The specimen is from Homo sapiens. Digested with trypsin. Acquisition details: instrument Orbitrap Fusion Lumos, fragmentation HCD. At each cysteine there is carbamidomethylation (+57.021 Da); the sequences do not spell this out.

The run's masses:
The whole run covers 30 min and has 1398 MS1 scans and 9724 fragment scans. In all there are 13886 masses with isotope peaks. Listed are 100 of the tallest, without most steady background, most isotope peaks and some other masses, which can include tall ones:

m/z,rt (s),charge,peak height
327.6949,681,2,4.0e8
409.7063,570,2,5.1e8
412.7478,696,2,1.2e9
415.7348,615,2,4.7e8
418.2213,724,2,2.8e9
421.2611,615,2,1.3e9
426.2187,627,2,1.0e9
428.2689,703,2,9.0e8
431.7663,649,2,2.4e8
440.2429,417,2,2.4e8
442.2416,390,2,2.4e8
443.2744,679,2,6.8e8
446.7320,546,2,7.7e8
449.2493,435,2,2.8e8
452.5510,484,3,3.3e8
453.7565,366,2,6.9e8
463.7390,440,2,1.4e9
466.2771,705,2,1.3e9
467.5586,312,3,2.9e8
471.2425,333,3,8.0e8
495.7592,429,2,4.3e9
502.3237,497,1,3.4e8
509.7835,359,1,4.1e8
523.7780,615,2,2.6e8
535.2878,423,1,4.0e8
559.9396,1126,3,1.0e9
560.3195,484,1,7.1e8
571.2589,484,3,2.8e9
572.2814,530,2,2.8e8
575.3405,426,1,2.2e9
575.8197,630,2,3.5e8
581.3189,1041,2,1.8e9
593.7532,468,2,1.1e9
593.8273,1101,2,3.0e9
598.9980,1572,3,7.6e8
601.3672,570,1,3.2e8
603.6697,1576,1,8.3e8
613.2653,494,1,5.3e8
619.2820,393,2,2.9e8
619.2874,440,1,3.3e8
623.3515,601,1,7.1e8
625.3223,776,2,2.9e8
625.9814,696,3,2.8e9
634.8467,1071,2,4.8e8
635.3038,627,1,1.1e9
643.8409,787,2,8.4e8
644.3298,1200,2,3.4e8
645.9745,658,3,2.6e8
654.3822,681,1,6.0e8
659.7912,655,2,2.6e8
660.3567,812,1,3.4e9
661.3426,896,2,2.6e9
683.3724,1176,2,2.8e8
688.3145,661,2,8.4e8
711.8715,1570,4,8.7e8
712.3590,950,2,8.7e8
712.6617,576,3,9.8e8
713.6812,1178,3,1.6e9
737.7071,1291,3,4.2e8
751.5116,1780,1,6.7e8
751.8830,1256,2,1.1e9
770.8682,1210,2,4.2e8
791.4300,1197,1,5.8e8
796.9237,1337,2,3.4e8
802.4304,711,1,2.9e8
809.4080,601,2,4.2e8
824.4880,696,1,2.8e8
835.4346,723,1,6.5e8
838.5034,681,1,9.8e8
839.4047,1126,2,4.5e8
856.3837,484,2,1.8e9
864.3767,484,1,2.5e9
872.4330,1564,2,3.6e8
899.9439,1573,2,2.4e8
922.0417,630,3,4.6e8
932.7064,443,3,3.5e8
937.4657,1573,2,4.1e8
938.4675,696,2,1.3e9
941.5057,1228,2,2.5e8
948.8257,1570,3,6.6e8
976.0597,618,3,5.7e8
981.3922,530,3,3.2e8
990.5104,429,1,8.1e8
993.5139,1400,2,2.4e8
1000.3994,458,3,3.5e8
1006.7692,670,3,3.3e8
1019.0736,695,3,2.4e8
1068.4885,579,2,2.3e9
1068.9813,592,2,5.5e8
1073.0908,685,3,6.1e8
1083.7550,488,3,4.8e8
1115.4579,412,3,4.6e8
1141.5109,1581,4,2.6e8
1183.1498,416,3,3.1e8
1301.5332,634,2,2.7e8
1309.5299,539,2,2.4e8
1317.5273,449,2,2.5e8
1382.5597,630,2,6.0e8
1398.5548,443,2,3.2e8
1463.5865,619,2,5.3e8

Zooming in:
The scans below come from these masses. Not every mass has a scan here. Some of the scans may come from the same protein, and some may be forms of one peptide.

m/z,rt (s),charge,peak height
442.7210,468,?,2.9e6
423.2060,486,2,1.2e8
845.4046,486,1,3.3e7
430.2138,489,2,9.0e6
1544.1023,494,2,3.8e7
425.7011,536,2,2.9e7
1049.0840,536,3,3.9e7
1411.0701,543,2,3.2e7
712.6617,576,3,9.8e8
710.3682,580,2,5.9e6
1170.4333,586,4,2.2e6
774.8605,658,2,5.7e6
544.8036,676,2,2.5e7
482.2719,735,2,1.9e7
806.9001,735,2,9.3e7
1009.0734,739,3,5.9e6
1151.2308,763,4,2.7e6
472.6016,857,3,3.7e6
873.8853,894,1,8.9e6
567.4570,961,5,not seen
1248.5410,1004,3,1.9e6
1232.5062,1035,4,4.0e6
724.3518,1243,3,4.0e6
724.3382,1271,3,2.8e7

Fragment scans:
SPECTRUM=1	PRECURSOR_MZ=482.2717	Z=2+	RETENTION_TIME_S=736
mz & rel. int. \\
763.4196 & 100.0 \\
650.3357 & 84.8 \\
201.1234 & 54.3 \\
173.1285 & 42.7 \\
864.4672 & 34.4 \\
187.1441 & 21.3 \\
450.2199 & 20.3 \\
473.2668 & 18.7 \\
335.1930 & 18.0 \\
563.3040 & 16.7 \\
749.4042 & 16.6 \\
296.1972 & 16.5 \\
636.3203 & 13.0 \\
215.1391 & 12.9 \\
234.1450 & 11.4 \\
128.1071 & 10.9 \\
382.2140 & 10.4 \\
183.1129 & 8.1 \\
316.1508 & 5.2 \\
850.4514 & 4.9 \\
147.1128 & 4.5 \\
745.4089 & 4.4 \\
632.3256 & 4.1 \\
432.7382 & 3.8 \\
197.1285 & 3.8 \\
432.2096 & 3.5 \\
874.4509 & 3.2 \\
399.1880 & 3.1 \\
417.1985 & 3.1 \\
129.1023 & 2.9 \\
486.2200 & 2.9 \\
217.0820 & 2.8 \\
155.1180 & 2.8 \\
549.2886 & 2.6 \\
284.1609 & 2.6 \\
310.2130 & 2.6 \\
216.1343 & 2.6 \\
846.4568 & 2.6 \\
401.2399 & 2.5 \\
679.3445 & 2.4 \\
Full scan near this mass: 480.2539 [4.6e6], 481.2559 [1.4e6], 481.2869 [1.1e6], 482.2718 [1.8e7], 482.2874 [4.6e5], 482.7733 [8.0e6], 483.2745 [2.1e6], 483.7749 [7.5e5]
Call: unidentified

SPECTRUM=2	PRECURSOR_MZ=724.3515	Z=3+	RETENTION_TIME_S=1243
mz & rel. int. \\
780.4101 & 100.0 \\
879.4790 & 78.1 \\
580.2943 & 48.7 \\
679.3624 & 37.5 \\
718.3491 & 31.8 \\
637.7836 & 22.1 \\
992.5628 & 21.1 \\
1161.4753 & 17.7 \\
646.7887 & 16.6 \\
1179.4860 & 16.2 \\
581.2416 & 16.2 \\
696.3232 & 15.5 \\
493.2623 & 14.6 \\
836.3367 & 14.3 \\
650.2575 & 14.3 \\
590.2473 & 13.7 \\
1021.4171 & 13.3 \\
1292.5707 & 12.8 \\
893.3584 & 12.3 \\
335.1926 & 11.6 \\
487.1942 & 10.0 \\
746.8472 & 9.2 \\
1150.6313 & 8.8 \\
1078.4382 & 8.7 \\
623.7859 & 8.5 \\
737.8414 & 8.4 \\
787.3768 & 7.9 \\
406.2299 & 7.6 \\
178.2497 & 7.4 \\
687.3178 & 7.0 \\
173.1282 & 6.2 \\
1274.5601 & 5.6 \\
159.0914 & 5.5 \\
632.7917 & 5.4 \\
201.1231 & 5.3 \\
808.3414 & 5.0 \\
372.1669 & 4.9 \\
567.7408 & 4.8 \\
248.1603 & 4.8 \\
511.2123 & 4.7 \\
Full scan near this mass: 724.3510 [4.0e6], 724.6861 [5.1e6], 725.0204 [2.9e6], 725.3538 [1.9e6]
Call: M[+15.9949]FFAHWGQGTLVTVSSASTK (0.55) / MFFAHW[+15.9949]GQGTLVTVSSASTK (0.30)
The fragments leave the site open.
Interpreted peaks, assuming the first:
- y3-H2O^2, 159.0914
- int(VT-CO), 173.1282
- int(VT), 201.1231
- y2, 248.1603
- y3, 335.1926
- int(WGQ), 372.1669
- y4, 406.2299
- y5, 493.2623
- y6, 580.2943
- b10-H2O^2, 581.2416
- b10^2, 590.2473
- b11-H2O^2, 637.7836
- b11^2, 646.7887
- y7, 679.3624
- b12-H2O^2, 687.3178
- b12^2, 696.3232
- precursor-H2O^3, 718.3491
- b13-H2O^2, 737.8414
- b13^2, 746.8472
- y8, 780.4101
- b14-H2O^2, 787.3768
- y9, 879.4790
- y10, 992.5628
- y12, 1150.6313
- b11-H2O, 1274.5601
- b11, 1292.5707

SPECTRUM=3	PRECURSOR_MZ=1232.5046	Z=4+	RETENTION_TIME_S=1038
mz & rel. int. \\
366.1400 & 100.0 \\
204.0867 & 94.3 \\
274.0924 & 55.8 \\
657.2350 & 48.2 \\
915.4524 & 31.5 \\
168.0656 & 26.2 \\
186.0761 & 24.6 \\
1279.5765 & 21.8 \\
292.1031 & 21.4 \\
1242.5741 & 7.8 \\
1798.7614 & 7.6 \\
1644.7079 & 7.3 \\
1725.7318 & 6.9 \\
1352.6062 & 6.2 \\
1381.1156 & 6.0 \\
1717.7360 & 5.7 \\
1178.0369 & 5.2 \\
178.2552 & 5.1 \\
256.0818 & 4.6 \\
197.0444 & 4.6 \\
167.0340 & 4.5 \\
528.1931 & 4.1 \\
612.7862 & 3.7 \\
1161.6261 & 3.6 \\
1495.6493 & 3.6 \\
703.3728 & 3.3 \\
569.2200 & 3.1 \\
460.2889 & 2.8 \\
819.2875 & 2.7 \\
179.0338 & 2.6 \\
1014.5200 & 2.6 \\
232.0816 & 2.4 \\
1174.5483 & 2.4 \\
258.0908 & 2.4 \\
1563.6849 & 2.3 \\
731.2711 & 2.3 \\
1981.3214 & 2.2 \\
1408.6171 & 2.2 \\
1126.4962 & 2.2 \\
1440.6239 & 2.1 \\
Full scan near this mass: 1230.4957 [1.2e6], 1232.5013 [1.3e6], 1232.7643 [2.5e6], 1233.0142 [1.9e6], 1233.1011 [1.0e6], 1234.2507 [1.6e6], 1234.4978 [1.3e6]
Call: GLTFQQNASSM[+15.9949]CVPDQDTAIR with an N-glycan of about 2571 Da, composition not settled, taking the precursor as the M+1 isotope peak (0.90)
Interpreted peaks:
- HexNAc-2H2O, 168.0656
- HexNAc-H2O, 186.0761
- HexNAc, 204.0867
- NeuAc-H2O, 274.0924
- NeuAc, 292.1031
- HexHexNAc, 366.1400
- y4, 460.2889
- Hex2HexNAc, 528.1931
- HexHexNAcNeuAc, 657.2350
- y6, 703.3728
- y8, 915.4524
- y9, 1014.5200
- y10, 1174.5483
- Y0^2, 1178.0369
- Y1^2, 1279.5765
- Y1+Fuc^2, 1352.6062
- Y2^2, 1381.1156
- y12, 1408.6171
- b13, 1440.6239
- y13, 1495.6493

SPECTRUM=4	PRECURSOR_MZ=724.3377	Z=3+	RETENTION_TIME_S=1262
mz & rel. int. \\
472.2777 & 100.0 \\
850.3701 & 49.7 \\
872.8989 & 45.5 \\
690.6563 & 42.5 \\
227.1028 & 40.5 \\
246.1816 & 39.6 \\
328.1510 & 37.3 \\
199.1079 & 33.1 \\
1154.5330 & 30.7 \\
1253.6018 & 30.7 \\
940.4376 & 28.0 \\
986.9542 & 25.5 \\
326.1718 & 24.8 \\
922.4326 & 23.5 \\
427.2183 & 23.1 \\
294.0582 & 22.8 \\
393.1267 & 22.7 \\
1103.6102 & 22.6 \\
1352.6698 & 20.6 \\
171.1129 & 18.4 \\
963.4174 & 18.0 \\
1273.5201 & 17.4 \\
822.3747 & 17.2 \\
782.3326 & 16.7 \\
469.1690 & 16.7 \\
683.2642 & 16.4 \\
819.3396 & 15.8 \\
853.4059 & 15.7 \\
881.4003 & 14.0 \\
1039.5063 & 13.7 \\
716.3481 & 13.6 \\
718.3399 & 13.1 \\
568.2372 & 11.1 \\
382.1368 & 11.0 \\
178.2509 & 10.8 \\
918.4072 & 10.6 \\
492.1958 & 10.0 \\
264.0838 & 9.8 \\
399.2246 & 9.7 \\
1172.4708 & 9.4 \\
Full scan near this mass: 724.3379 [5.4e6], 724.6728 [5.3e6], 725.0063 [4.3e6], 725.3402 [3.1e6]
Call: DDIENMVKNAEKYAEEDR at M+2 (0.35) / QESSQSDVGSLHSSKHQDSK (0.10)
More than one peptide fits the precursor and some of the fragments.
Interpreted peaks, assuming the first:
- y6, 782.3326
- b16^2, 940.4376
- y11, 1352.6698

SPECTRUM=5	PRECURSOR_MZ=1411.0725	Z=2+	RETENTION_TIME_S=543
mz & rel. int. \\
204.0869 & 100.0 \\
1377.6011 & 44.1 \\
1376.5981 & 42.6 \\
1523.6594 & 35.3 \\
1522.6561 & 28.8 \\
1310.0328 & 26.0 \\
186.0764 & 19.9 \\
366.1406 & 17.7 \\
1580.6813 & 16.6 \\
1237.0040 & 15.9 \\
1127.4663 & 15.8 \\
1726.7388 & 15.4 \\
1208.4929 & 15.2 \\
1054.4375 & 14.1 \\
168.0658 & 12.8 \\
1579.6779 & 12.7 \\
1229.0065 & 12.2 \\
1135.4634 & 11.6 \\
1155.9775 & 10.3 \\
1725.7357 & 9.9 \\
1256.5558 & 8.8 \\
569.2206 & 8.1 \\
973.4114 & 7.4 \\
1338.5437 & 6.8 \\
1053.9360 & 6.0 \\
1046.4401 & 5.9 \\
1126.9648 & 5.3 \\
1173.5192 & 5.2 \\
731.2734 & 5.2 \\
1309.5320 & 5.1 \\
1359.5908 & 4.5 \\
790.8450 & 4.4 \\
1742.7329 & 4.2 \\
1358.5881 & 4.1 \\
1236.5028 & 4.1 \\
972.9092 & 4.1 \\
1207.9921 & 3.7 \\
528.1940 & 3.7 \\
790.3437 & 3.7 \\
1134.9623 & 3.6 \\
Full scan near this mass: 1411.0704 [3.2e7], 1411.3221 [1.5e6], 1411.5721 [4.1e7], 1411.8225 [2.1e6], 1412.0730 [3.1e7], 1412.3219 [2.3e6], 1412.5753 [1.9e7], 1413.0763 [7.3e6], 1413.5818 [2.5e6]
Call: unidentified

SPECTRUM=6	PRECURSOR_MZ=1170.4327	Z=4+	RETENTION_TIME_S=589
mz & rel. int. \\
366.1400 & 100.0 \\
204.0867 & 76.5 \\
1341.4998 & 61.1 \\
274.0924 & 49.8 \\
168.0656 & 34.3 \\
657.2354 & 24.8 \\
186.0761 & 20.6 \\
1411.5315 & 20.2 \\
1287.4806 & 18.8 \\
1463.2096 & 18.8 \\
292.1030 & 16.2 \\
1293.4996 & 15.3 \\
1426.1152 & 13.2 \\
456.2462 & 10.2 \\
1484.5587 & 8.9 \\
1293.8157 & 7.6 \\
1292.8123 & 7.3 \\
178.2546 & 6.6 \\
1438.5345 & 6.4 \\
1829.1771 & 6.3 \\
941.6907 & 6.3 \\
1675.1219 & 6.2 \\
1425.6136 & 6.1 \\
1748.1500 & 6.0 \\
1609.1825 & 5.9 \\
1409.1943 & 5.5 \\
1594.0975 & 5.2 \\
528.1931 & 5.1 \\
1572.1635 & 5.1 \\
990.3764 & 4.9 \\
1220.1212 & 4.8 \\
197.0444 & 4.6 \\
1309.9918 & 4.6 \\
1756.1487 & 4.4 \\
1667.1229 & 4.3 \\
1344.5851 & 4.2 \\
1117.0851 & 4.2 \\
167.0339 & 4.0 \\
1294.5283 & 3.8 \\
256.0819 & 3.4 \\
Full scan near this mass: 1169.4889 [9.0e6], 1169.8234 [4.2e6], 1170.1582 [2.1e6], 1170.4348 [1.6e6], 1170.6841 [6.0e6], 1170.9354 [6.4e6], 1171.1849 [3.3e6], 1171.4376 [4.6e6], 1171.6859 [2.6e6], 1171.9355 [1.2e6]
Call: no peptide assigned

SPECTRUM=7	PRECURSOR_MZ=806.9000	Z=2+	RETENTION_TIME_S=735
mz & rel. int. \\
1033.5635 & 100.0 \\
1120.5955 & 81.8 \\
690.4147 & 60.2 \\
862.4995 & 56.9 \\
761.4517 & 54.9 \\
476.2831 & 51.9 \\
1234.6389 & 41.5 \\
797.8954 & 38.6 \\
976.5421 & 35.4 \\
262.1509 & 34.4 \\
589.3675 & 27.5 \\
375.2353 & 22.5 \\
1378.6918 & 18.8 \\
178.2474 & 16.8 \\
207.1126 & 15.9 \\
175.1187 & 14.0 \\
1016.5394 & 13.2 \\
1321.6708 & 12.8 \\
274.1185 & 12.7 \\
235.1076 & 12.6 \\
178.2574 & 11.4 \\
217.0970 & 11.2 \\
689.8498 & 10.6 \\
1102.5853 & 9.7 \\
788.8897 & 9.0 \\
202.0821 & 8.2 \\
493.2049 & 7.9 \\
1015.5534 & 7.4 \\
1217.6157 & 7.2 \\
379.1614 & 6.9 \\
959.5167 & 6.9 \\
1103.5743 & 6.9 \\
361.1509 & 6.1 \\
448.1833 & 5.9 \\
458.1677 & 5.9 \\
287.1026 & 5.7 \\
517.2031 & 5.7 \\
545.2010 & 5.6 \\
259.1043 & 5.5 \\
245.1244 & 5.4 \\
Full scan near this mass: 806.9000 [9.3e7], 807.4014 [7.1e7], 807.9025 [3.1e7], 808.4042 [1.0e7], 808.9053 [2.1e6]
Call: FSGSNSGNTATLTISR (0.99)
Interpreted peaks:
- y1, 175.1187
- int(SN), 202.0821
- a2, 207.1126
- b2-H2O, 217.0970
- b2, 235.1076
- y2-NH3, 245.1244
- int(GSN), 259.1043
- y2, 262.1509
- b3-H2O, 274.1185
- b4-H2O, 361.1509
- y3, 375.2353
- b4, 379.1614
- y4, 476.2831
- b5, 493.2049
- y5, 589.3675
- y14^2, 689.8498
- y6, 690.4147
- y7, 761.4517
- precursor-H2O^2, 797.8954
- y8, 862.4995
- y9-NH3, 959.5167
- y9, 976.5421
- y10-H2O, 1015.5534
- y10-NH3, 1016.5394
- y10, 1033.5635
- y11-H2O, 1102.5853
- y11-NH3, 1103.5743
- y11, 1120.5955
- y12-NH3, 1217.6157
- y12, 1234.6389
- y13, 1321.6708
- y14, 1378.6918

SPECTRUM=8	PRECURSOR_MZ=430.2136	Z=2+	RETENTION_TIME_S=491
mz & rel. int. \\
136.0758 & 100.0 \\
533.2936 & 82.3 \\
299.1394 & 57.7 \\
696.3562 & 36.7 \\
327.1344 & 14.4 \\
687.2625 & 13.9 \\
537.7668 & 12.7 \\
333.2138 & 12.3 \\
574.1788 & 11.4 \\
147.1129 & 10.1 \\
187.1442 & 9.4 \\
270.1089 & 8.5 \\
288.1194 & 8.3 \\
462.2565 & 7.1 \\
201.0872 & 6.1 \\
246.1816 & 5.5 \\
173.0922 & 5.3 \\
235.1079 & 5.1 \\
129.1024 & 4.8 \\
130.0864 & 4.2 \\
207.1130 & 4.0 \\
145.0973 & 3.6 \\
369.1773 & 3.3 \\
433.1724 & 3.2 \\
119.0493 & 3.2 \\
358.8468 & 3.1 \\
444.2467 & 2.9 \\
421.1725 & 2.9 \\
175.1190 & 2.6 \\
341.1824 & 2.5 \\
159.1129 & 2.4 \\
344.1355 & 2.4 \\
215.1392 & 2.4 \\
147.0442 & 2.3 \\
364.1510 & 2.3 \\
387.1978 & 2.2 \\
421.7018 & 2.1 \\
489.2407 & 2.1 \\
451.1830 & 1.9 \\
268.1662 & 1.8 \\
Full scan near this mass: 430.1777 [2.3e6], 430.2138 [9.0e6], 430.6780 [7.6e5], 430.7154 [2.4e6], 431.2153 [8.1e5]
Call: not identified

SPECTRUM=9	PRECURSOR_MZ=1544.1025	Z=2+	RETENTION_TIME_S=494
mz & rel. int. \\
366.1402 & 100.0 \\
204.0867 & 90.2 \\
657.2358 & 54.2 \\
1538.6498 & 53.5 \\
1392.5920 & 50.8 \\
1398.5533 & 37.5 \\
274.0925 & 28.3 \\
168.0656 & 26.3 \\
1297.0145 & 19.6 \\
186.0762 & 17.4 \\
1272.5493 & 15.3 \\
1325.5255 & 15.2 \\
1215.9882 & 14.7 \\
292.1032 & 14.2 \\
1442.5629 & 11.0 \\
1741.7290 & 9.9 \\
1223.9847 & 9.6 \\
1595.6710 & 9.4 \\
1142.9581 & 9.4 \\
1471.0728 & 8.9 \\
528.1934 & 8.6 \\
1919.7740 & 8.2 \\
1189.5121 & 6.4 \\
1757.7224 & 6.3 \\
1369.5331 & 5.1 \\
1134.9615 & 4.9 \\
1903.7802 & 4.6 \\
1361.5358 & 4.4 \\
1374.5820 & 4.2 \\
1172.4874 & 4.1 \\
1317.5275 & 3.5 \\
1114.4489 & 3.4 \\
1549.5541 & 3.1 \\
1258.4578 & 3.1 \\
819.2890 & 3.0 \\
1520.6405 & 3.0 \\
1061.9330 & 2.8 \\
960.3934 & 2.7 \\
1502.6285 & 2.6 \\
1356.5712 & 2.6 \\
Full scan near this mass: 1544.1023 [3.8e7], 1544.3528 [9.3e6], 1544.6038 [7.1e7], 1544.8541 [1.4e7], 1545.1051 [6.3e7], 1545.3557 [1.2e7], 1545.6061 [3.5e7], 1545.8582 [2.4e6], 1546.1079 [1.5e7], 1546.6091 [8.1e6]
Call: unidentified

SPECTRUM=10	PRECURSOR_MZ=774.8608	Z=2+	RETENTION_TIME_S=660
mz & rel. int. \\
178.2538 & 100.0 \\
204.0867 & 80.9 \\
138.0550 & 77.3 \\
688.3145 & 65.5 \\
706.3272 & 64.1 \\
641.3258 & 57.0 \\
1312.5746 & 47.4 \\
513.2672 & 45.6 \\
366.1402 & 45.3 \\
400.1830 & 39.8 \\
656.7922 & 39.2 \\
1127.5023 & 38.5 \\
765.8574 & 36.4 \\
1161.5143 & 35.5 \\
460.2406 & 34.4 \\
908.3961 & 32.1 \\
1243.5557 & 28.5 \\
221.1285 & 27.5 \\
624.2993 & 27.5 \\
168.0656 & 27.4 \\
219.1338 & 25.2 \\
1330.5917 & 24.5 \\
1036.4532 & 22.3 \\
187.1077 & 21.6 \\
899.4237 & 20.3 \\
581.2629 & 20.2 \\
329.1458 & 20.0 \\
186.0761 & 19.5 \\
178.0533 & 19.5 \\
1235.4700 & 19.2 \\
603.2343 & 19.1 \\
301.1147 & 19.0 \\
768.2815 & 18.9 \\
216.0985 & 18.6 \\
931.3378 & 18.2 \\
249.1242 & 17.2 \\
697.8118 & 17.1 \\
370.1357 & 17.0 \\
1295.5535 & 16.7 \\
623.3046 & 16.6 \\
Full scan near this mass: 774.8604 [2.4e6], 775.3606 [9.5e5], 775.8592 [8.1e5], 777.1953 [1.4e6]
Call: VDNALQSGNSQESVT (0.99)
Interpreted peaks:
- a2, 187.1077
- y2, 219.1338
- int(DNA), 301.1147
- b3, 329.1458
- b4, 400.1830
- b5, 513.2672
- b6-NH3, 624.2993
- b6, 641.3258
- precursor-H2O^2, 765.8574
- b9, 899.4237
- y9, 908.3961
- y10, 1036.4532
- b12, 1243.5557
- b13-H2O, 1312.5746
- b13, 1330.5917

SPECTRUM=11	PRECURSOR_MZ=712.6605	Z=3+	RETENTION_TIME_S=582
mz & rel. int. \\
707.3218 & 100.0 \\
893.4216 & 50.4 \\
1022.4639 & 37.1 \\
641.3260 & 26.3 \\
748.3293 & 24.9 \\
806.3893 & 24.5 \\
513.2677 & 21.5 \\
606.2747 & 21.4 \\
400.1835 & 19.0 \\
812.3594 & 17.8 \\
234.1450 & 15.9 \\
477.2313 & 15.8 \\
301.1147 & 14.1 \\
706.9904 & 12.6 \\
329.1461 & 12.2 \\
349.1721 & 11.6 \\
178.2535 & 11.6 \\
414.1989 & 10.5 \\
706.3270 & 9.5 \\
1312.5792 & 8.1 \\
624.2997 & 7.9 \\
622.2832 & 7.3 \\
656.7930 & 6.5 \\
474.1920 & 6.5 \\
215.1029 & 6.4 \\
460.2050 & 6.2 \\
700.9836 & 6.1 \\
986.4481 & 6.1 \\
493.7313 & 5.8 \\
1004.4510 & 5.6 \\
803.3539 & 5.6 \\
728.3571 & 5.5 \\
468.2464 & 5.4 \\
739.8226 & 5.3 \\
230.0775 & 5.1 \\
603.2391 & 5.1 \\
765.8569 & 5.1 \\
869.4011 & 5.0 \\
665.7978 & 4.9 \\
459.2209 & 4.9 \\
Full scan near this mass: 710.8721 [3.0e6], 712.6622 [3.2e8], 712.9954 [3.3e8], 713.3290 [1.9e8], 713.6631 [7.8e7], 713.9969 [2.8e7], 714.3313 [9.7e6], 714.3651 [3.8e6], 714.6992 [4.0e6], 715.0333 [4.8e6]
Compared with scan 10, the neutral mass is about 587.25 Da heavier. Shared peaks include scan 10's b3, b4, b5 and b6. Shifted by that mass: that scan's y2 to 806.3893 (y7 here).
Call: VDNALQSGNSQESVTEQDSK (0.99)
Interpreted peaks:
- b2, 215.1029
- int(DN), 230.0775
- y2, 234.1450
- int(DNA), 301.1147
- b3, 329.1461
- y3, 349.1721
- b4, 400.1835
- int(DNAL), 414.1989
- y4-H2O, 459.2209
- y4-NH3, 460.2050
- y4, 477.2313
- b5, 513.2677
- y5, 606.2747
- b6-NH3, 624.2997
- b6, 641.3260
- precursor-NH3^3, 706.9904
- y6, 707.3218
- b7, 728.3571
- y14-NH3^2, 739.8226
- y14^2, 748.3293
- y15-H2O^2, 803.3539
- y7, 806.3893
- y15^2, 812.3594
- y8, 893.4216
- b10, 986.4481
- y9-H2O, 1004.4510
- y9, 1022.4639
- b13-H2O, 1312.5792

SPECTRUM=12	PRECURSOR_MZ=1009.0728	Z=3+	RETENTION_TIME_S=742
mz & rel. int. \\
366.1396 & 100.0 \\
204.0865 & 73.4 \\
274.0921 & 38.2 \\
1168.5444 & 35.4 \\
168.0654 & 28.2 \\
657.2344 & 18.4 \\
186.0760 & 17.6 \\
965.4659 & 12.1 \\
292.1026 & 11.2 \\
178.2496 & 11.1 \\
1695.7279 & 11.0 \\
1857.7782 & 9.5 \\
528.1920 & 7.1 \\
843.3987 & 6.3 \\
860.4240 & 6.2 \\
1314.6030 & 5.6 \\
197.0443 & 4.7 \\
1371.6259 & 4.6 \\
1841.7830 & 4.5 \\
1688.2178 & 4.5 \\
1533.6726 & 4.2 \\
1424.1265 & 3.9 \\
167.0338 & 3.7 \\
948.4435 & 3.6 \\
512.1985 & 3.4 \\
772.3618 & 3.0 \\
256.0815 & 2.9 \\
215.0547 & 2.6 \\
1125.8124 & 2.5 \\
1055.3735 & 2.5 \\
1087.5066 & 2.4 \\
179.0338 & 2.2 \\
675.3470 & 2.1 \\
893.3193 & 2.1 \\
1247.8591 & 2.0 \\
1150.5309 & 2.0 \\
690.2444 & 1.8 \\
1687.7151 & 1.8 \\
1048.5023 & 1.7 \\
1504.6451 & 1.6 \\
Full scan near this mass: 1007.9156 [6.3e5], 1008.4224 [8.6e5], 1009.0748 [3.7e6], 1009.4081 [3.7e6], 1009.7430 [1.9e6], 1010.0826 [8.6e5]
Call: unassigned

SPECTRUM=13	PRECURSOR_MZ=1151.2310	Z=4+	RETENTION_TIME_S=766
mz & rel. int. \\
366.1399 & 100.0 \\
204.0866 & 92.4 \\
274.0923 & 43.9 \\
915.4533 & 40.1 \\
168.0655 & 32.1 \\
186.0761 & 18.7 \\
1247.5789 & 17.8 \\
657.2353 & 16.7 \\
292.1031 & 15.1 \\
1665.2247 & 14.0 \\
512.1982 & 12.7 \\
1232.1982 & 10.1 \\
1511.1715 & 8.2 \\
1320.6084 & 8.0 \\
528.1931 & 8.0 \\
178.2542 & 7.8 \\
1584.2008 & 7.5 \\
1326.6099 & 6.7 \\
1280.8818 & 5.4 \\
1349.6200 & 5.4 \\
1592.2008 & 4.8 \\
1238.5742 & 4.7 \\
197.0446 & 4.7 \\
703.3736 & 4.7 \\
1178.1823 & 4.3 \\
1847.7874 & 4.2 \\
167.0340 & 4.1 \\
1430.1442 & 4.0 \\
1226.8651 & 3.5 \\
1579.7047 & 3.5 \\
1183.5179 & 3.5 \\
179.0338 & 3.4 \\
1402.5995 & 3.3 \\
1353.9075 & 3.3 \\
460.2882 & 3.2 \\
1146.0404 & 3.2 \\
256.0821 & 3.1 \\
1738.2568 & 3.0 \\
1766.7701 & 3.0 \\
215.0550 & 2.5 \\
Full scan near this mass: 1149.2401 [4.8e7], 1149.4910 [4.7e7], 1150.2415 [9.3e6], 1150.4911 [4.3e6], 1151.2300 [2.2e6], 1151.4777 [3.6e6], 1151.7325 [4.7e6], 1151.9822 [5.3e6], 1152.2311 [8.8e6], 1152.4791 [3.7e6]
Call: unidentified

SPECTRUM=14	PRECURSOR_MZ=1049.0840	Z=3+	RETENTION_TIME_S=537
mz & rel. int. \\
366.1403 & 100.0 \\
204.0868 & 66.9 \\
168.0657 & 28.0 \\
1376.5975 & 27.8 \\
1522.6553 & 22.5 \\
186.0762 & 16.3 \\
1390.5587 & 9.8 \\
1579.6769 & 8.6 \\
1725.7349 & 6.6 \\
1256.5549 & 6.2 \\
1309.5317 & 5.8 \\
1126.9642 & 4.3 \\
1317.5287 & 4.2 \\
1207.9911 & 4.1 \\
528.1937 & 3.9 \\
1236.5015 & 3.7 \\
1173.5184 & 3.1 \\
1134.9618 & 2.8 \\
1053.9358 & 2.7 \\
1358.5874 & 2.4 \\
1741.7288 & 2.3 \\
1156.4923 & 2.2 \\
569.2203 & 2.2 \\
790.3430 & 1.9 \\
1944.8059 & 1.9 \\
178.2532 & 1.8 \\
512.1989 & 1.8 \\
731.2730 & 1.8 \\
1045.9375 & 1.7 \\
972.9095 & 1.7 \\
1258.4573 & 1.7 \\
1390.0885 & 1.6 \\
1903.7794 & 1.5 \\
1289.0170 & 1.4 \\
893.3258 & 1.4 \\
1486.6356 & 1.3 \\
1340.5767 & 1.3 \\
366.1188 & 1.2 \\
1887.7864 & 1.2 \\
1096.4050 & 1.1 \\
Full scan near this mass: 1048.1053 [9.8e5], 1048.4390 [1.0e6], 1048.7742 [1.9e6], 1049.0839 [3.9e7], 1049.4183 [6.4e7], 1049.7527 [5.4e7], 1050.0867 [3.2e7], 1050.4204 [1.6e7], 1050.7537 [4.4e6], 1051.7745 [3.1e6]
Call: unknown

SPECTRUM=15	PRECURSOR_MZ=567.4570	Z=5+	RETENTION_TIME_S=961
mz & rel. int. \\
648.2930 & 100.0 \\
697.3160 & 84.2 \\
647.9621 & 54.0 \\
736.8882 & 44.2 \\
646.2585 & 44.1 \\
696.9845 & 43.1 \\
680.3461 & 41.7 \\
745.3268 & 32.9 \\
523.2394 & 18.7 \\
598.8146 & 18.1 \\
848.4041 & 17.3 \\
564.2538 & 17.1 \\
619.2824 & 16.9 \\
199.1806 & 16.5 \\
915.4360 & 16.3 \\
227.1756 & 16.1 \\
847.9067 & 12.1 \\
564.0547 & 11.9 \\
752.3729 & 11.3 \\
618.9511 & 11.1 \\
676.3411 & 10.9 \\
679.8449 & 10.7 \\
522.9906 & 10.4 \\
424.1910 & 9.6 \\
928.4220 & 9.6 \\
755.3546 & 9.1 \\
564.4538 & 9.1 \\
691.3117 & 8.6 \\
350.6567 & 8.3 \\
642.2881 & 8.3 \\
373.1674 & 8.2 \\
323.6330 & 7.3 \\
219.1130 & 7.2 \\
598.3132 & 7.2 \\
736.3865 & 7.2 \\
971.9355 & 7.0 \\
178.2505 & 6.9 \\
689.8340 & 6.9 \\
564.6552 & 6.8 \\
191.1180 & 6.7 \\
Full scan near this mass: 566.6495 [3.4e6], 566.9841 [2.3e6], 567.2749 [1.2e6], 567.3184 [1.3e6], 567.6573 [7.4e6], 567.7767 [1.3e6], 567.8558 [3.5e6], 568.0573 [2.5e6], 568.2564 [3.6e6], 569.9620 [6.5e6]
Call: W[+31.9898]QQGNVFSCSVMHEALHNHYTQK (0.35)
Interpreted peaks:
- precursor-NH3^5, 564.0547
- precursor-NH3^5 isotope, 564.2538
- precursor-NH3^5 2nd isotope, 564.4538
- precursor-NH3^5 3rd isotope, 564.6552
- y15^3, 618.9511
- y15^3 isotope, 619.2824
- b5, 646.2585
- y16^3, 647.9621
- y16^3 isotope, 648.2930
- y5, 676.3411
- y17^3, 696.9845
- y17^3 isotope, 697.3160
- b6, 745.3268
- y14^2, 847.9067
- y14^2 isotope, 848.4041

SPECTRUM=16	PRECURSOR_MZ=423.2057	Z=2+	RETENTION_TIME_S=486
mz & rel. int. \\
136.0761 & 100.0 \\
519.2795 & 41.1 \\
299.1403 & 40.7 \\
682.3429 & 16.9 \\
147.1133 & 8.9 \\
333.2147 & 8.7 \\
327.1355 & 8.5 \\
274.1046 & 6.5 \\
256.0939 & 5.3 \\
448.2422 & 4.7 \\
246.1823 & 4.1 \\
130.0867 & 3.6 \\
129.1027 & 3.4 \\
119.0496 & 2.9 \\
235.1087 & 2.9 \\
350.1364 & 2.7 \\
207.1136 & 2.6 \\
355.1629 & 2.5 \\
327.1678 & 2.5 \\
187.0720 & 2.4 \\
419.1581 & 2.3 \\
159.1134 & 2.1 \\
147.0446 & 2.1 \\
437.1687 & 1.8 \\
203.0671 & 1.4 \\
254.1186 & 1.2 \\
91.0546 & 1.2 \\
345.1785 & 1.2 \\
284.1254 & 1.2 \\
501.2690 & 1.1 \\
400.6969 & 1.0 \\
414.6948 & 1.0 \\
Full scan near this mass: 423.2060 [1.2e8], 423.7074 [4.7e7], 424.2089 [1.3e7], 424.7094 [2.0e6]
Call: YYADSVK (0.99)
Interpreted peaks:
- y1-H2O, 129.1027
- y1-NH3, 130.0867
- imm(Y), 136.0761
- y1, 147.1133
- int(AD), 187.0720
- int(DS), 203.0671
- int(YA-CO), 207.1136
- int(YA), 235.1087
- y2, 246.1823
- int(ADS-H2O), 256.0939
- int(ADS), 274.1046
- a2, 299.1403
- b2, 327.1355
- y3, 333.2147
- int(YAD), 350.1364
- precursor-NH3^2, 414.6948
- int(YADS), 437.1687
- y4, 448.2422
- y5-H2O, 501.2690
- y5, 519.2795
- y6, 682.3429

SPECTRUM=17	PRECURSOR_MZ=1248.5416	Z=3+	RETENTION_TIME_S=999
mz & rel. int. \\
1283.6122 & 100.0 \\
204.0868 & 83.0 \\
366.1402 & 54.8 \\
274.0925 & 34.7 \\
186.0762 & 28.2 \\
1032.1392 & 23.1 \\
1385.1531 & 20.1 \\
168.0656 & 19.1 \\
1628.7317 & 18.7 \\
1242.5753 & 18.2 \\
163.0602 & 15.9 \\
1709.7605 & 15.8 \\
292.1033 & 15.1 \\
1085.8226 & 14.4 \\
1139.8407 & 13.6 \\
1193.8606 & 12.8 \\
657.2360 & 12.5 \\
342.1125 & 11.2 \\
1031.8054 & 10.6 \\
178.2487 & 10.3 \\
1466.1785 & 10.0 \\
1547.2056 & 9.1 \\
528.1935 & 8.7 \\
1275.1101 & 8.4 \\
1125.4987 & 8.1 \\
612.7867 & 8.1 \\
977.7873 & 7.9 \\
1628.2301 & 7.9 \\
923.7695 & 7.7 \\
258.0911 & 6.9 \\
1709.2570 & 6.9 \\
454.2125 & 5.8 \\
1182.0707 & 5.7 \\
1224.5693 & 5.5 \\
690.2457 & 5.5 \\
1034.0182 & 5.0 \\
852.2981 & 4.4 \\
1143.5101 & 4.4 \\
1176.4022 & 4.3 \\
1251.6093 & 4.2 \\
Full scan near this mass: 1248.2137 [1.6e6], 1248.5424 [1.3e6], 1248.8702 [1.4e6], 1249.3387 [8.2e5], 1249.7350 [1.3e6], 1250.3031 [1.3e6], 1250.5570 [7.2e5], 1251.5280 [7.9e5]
Call: unassigned

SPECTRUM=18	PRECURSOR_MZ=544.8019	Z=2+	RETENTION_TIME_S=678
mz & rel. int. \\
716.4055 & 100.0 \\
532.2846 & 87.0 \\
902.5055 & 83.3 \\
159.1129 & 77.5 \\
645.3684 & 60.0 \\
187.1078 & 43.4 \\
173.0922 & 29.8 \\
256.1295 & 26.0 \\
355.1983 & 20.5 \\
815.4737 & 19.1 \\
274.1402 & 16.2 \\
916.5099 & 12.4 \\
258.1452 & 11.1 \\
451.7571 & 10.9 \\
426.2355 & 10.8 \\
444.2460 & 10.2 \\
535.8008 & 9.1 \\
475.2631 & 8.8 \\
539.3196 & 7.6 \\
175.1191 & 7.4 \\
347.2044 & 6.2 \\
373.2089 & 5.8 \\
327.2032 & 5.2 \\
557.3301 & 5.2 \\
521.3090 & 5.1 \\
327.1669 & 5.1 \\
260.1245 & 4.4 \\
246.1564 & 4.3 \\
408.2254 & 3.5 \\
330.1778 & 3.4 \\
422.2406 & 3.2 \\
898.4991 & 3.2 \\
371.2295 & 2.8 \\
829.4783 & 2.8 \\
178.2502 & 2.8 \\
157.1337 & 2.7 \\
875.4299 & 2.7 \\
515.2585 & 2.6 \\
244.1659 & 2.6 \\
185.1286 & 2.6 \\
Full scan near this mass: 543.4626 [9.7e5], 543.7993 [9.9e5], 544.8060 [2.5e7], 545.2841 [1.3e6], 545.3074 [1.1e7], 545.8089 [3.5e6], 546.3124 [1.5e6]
Call: SVSVALGQTAR (0.90)
Interpreted peaks:
- int(AL-CO), 157.1337
- a2, 159.1129
- int(TA), 173.0922
- y1, 175.1191
- int(AL), 185.1286
- b2, 187.1078
- y2, 246.1564
- b3-H2O, 256.1295
- int(SVA), 258.1452
- b3, 274.1402
- y3-NH3, 330.1778
- y3, 347.2044
- b4-H2O, 355.1983
- int(SVAL), 371.2295
- b4, 373.2089
- b5-H2O, 426.2355
- b5, 444.2460
- y9^2, 451.7571
- y4, 475.2631
- y5-NH3, 515.2585
- y5, 532.2846
- precursor-H2O^2, 535.8008
- b6-H2O, 539.3196
- b6, 557.3301
- y6, 645.3684
- y7, 716.4055
- y8, 815.4737
- y9, 902.5055

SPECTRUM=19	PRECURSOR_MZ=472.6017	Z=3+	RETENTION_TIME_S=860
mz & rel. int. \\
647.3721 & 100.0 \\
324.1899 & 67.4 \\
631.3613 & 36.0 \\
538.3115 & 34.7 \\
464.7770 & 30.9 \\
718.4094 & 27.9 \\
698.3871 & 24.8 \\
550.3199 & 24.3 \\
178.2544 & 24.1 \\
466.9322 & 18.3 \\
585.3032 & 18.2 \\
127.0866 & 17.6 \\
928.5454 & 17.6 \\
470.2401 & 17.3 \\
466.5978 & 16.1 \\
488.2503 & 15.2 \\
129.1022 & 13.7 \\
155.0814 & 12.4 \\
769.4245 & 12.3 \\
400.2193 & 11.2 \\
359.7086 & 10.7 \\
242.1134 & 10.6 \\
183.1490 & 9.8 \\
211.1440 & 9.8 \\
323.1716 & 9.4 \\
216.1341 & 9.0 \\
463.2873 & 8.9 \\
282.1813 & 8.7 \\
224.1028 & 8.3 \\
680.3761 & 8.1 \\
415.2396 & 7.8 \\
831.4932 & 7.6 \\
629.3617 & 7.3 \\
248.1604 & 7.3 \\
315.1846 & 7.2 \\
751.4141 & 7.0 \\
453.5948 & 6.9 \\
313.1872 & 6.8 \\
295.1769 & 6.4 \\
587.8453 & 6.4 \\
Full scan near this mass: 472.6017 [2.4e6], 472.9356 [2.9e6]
Call: no confident match

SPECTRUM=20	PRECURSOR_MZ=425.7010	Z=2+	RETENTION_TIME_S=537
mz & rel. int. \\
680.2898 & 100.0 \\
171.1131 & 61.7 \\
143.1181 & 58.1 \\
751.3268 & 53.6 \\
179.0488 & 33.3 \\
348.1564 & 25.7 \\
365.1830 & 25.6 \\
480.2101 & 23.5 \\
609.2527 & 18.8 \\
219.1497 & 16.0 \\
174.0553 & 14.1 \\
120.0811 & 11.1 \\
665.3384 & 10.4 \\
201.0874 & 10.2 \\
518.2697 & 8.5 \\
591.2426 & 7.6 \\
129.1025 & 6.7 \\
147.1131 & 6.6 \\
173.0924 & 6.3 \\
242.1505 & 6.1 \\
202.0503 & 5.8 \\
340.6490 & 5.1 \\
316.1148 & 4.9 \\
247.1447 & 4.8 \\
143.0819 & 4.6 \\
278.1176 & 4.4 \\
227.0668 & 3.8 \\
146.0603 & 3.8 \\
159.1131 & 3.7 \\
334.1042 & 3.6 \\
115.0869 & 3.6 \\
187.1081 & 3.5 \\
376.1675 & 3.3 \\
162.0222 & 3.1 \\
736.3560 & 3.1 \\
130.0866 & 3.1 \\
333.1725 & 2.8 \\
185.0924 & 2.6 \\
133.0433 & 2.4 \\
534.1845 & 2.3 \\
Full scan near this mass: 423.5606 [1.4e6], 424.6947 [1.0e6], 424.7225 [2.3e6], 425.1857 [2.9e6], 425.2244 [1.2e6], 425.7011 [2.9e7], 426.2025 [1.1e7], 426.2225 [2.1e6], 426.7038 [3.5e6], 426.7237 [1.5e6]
Call: VAAEDW[+31.9898]K (0.90)
Interpreted peaks:
- int(AA-CO), 115.0869
- y1-H2O, 129.1025
- y1-NH3, 130.0866
- int(AA), 143.0819
- a2, 143.1181
- y1, 147.1131
- b2, 171.1131
- int(AE-CO), 173.0924
- int(AE), 201.0874
- b3, 242.1505
- int(AED), 316.1148
- int(DW[+31.9898]), 334.1042
- y5^2, 340.6490
- y2-NH3, 348.1564
- y2, 365.1830
- y6^2, 376.1675
- y3, 480.2101
- int(AEDW[+31.9898]), 534.1845
- y4-H2O, 591.2426
- y4, 609.2527
- y5, 680.2898
- y6, 751.3268

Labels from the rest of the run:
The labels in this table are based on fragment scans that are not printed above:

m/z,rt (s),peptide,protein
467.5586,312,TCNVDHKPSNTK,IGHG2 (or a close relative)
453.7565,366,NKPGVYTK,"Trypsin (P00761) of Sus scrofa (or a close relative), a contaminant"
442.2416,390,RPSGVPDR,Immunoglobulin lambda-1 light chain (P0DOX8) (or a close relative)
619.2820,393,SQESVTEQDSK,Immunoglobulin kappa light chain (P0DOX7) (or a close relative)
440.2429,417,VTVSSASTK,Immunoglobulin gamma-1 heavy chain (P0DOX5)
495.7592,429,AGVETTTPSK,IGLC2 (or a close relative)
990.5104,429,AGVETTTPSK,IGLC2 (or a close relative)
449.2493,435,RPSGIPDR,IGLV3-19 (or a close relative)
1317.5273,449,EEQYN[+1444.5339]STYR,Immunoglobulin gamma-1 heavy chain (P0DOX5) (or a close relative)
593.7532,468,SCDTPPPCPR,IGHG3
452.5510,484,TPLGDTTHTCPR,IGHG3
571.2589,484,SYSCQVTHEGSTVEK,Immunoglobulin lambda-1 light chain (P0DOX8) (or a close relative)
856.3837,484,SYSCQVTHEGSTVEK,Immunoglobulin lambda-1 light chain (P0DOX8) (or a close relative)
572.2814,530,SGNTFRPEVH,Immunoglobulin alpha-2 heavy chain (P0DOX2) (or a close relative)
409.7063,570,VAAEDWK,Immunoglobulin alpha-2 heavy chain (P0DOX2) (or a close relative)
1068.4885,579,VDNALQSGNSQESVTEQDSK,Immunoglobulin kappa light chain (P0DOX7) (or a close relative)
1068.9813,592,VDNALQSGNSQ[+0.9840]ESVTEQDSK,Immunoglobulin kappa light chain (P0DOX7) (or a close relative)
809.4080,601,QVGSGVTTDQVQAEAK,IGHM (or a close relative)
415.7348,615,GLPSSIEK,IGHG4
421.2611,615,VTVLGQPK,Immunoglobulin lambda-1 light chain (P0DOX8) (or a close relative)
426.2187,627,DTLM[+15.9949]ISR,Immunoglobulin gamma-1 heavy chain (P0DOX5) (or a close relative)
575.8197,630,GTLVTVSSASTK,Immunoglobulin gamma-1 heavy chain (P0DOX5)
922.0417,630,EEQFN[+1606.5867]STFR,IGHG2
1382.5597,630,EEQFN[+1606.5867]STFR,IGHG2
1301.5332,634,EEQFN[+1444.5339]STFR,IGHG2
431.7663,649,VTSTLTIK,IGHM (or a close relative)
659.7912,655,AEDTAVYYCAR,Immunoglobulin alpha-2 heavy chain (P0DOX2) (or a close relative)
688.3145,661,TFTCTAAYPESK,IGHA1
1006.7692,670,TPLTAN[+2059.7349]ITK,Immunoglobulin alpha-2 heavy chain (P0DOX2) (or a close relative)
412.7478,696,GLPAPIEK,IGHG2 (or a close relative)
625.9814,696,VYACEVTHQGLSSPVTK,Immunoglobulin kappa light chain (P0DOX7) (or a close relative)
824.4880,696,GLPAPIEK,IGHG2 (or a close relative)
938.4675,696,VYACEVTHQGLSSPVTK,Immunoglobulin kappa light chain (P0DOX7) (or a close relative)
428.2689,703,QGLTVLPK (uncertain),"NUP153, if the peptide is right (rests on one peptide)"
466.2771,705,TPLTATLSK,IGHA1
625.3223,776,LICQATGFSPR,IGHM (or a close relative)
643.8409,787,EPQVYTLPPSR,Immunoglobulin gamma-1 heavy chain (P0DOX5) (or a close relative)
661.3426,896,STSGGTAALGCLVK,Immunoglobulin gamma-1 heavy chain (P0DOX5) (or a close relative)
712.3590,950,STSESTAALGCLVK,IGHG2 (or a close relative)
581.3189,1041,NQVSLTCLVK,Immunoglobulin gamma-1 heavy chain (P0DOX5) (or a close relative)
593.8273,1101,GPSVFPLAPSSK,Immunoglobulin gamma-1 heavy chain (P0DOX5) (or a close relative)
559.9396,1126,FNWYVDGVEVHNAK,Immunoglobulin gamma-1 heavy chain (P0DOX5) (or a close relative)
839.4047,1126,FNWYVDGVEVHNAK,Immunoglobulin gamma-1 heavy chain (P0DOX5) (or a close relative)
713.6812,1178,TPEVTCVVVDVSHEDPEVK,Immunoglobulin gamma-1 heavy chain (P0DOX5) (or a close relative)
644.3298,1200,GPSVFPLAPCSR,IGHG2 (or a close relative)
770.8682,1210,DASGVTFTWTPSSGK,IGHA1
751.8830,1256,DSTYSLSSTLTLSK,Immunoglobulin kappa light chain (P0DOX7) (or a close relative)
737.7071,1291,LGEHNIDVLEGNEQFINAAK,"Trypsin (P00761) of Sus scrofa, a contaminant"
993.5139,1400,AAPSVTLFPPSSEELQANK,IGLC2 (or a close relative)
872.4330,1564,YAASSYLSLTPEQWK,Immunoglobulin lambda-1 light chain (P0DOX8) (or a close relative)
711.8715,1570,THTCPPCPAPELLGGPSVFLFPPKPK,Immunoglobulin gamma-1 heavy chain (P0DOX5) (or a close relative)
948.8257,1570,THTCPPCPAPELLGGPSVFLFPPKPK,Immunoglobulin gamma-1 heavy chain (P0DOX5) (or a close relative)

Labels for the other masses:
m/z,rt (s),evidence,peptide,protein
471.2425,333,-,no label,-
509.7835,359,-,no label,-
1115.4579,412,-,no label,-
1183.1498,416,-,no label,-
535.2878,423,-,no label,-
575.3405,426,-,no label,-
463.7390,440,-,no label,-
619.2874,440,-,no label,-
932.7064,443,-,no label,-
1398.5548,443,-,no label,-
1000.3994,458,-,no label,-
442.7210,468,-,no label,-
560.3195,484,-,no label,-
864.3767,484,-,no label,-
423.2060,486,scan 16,YYADSVK,Immunoglobulin alpha-2 heavy chain (P0DOX2) (or a close relative)
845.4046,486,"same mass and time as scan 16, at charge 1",YYADSVK,Immunoglobulin alpha-2 heavy chain (P0DOX2) (or a close relative)
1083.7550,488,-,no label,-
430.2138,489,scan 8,no label,-
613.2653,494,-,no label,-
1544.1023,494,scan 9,no label,-
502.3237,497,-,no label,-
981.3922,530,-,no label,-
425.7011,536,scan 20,VAAEDW[+31.9898]K,Immunoglobulin alpha-2 heavy chain (P0DOX2) (or a close relative)
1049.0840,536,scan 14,no label,-
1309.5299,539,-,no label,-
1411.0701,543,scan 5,no label,-
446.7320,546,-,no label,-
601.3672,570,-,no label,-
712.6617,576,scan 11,VDNALQSGNSQESVTEQDSK,Immunoglobulin kappa light chain (P0DOX7) (or a close relative)
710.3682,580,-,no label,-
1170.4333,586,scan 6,no label,-
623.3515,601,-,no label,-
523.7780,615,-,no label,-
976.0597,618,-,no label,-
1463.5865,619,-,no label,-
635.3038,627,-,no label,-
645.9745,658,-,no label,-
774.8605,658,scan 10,VDNALQSGNSQESVT,Immunoglobulin kappa light chain (P0DOX7) (or a close relative)
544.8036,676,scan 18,SVSVALGQTAR,IGLV3-9
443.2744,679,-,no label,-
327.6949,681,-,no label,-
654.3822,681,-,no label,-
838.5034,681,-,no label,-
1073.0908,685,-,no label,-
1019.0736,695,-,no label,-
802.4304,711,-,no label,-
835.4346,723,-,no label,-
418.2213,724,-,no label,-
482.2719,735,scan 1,no label,-
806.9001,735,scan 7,FSGSNSGNTATLTISR,IGLV3-9 (or a close relative)
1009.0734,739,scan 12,no label,-
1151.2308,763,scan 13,no label,-
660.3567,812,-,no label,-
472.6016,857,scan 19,no label,-
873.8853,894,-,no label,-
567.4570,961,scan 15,W[+31.9898]QQGNVFSCSVMHEALHNHYTQK (only a guess),"Immunoglobulin gamma-1 heavy chain (P0DOX5) (or a close relative), if the peptide is right"
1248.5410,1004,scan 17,no label,-
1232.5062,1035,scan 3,"GLTFQQNASSM[+15.9949]CVPDQDTAIR plus an N-glycan near 2571 Da; its composition is open, taking the precursor as the M+1 isotope peak",IGHM (or a close relative)
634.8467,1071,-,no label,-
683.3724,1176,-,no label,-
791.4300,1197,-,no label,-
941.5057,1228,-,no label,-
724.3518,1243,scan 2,M[+15.9949]FFAHWGQGTLVTVSSASTK (site uncertain),Immunoglobulin gamma-1 heavy chain (P0DOX5)
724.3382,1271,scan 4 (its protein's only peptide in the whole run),DDIENMVKNAEKYAEEDR at M+2 (only a guess),"HSPA9, if the peptide is right (rests on one peptide)"
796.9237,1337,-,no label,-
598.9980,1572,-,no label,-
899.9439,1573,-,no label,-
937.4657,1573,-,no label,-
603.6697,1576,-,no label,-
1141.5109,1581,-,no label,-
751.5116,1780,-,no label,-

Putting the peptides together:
- Scans 7 and 18: 2 peptides of Immunoglobulin lambda variable 3-9 (IGLV3-9, A0A075B6K5). These scans cover residues 28-38 and 80-95 of its 115 residues. 1 of the peptides could also come from a close relative.
- Scans 10 and 11: 2 peptides of Immunoglobulin kappa light chain (P0DOX7). These scans cover residues 150-169 of its 214 residues. Each could also come from a close relative.
- Scans 16 and 20: 2 peptides of Immunoglobulin alpha-2 heavy chain (P0DOX2). These scans cover residues 58-64 and 402-408 of its 455 residues. Each could also come from a close relative.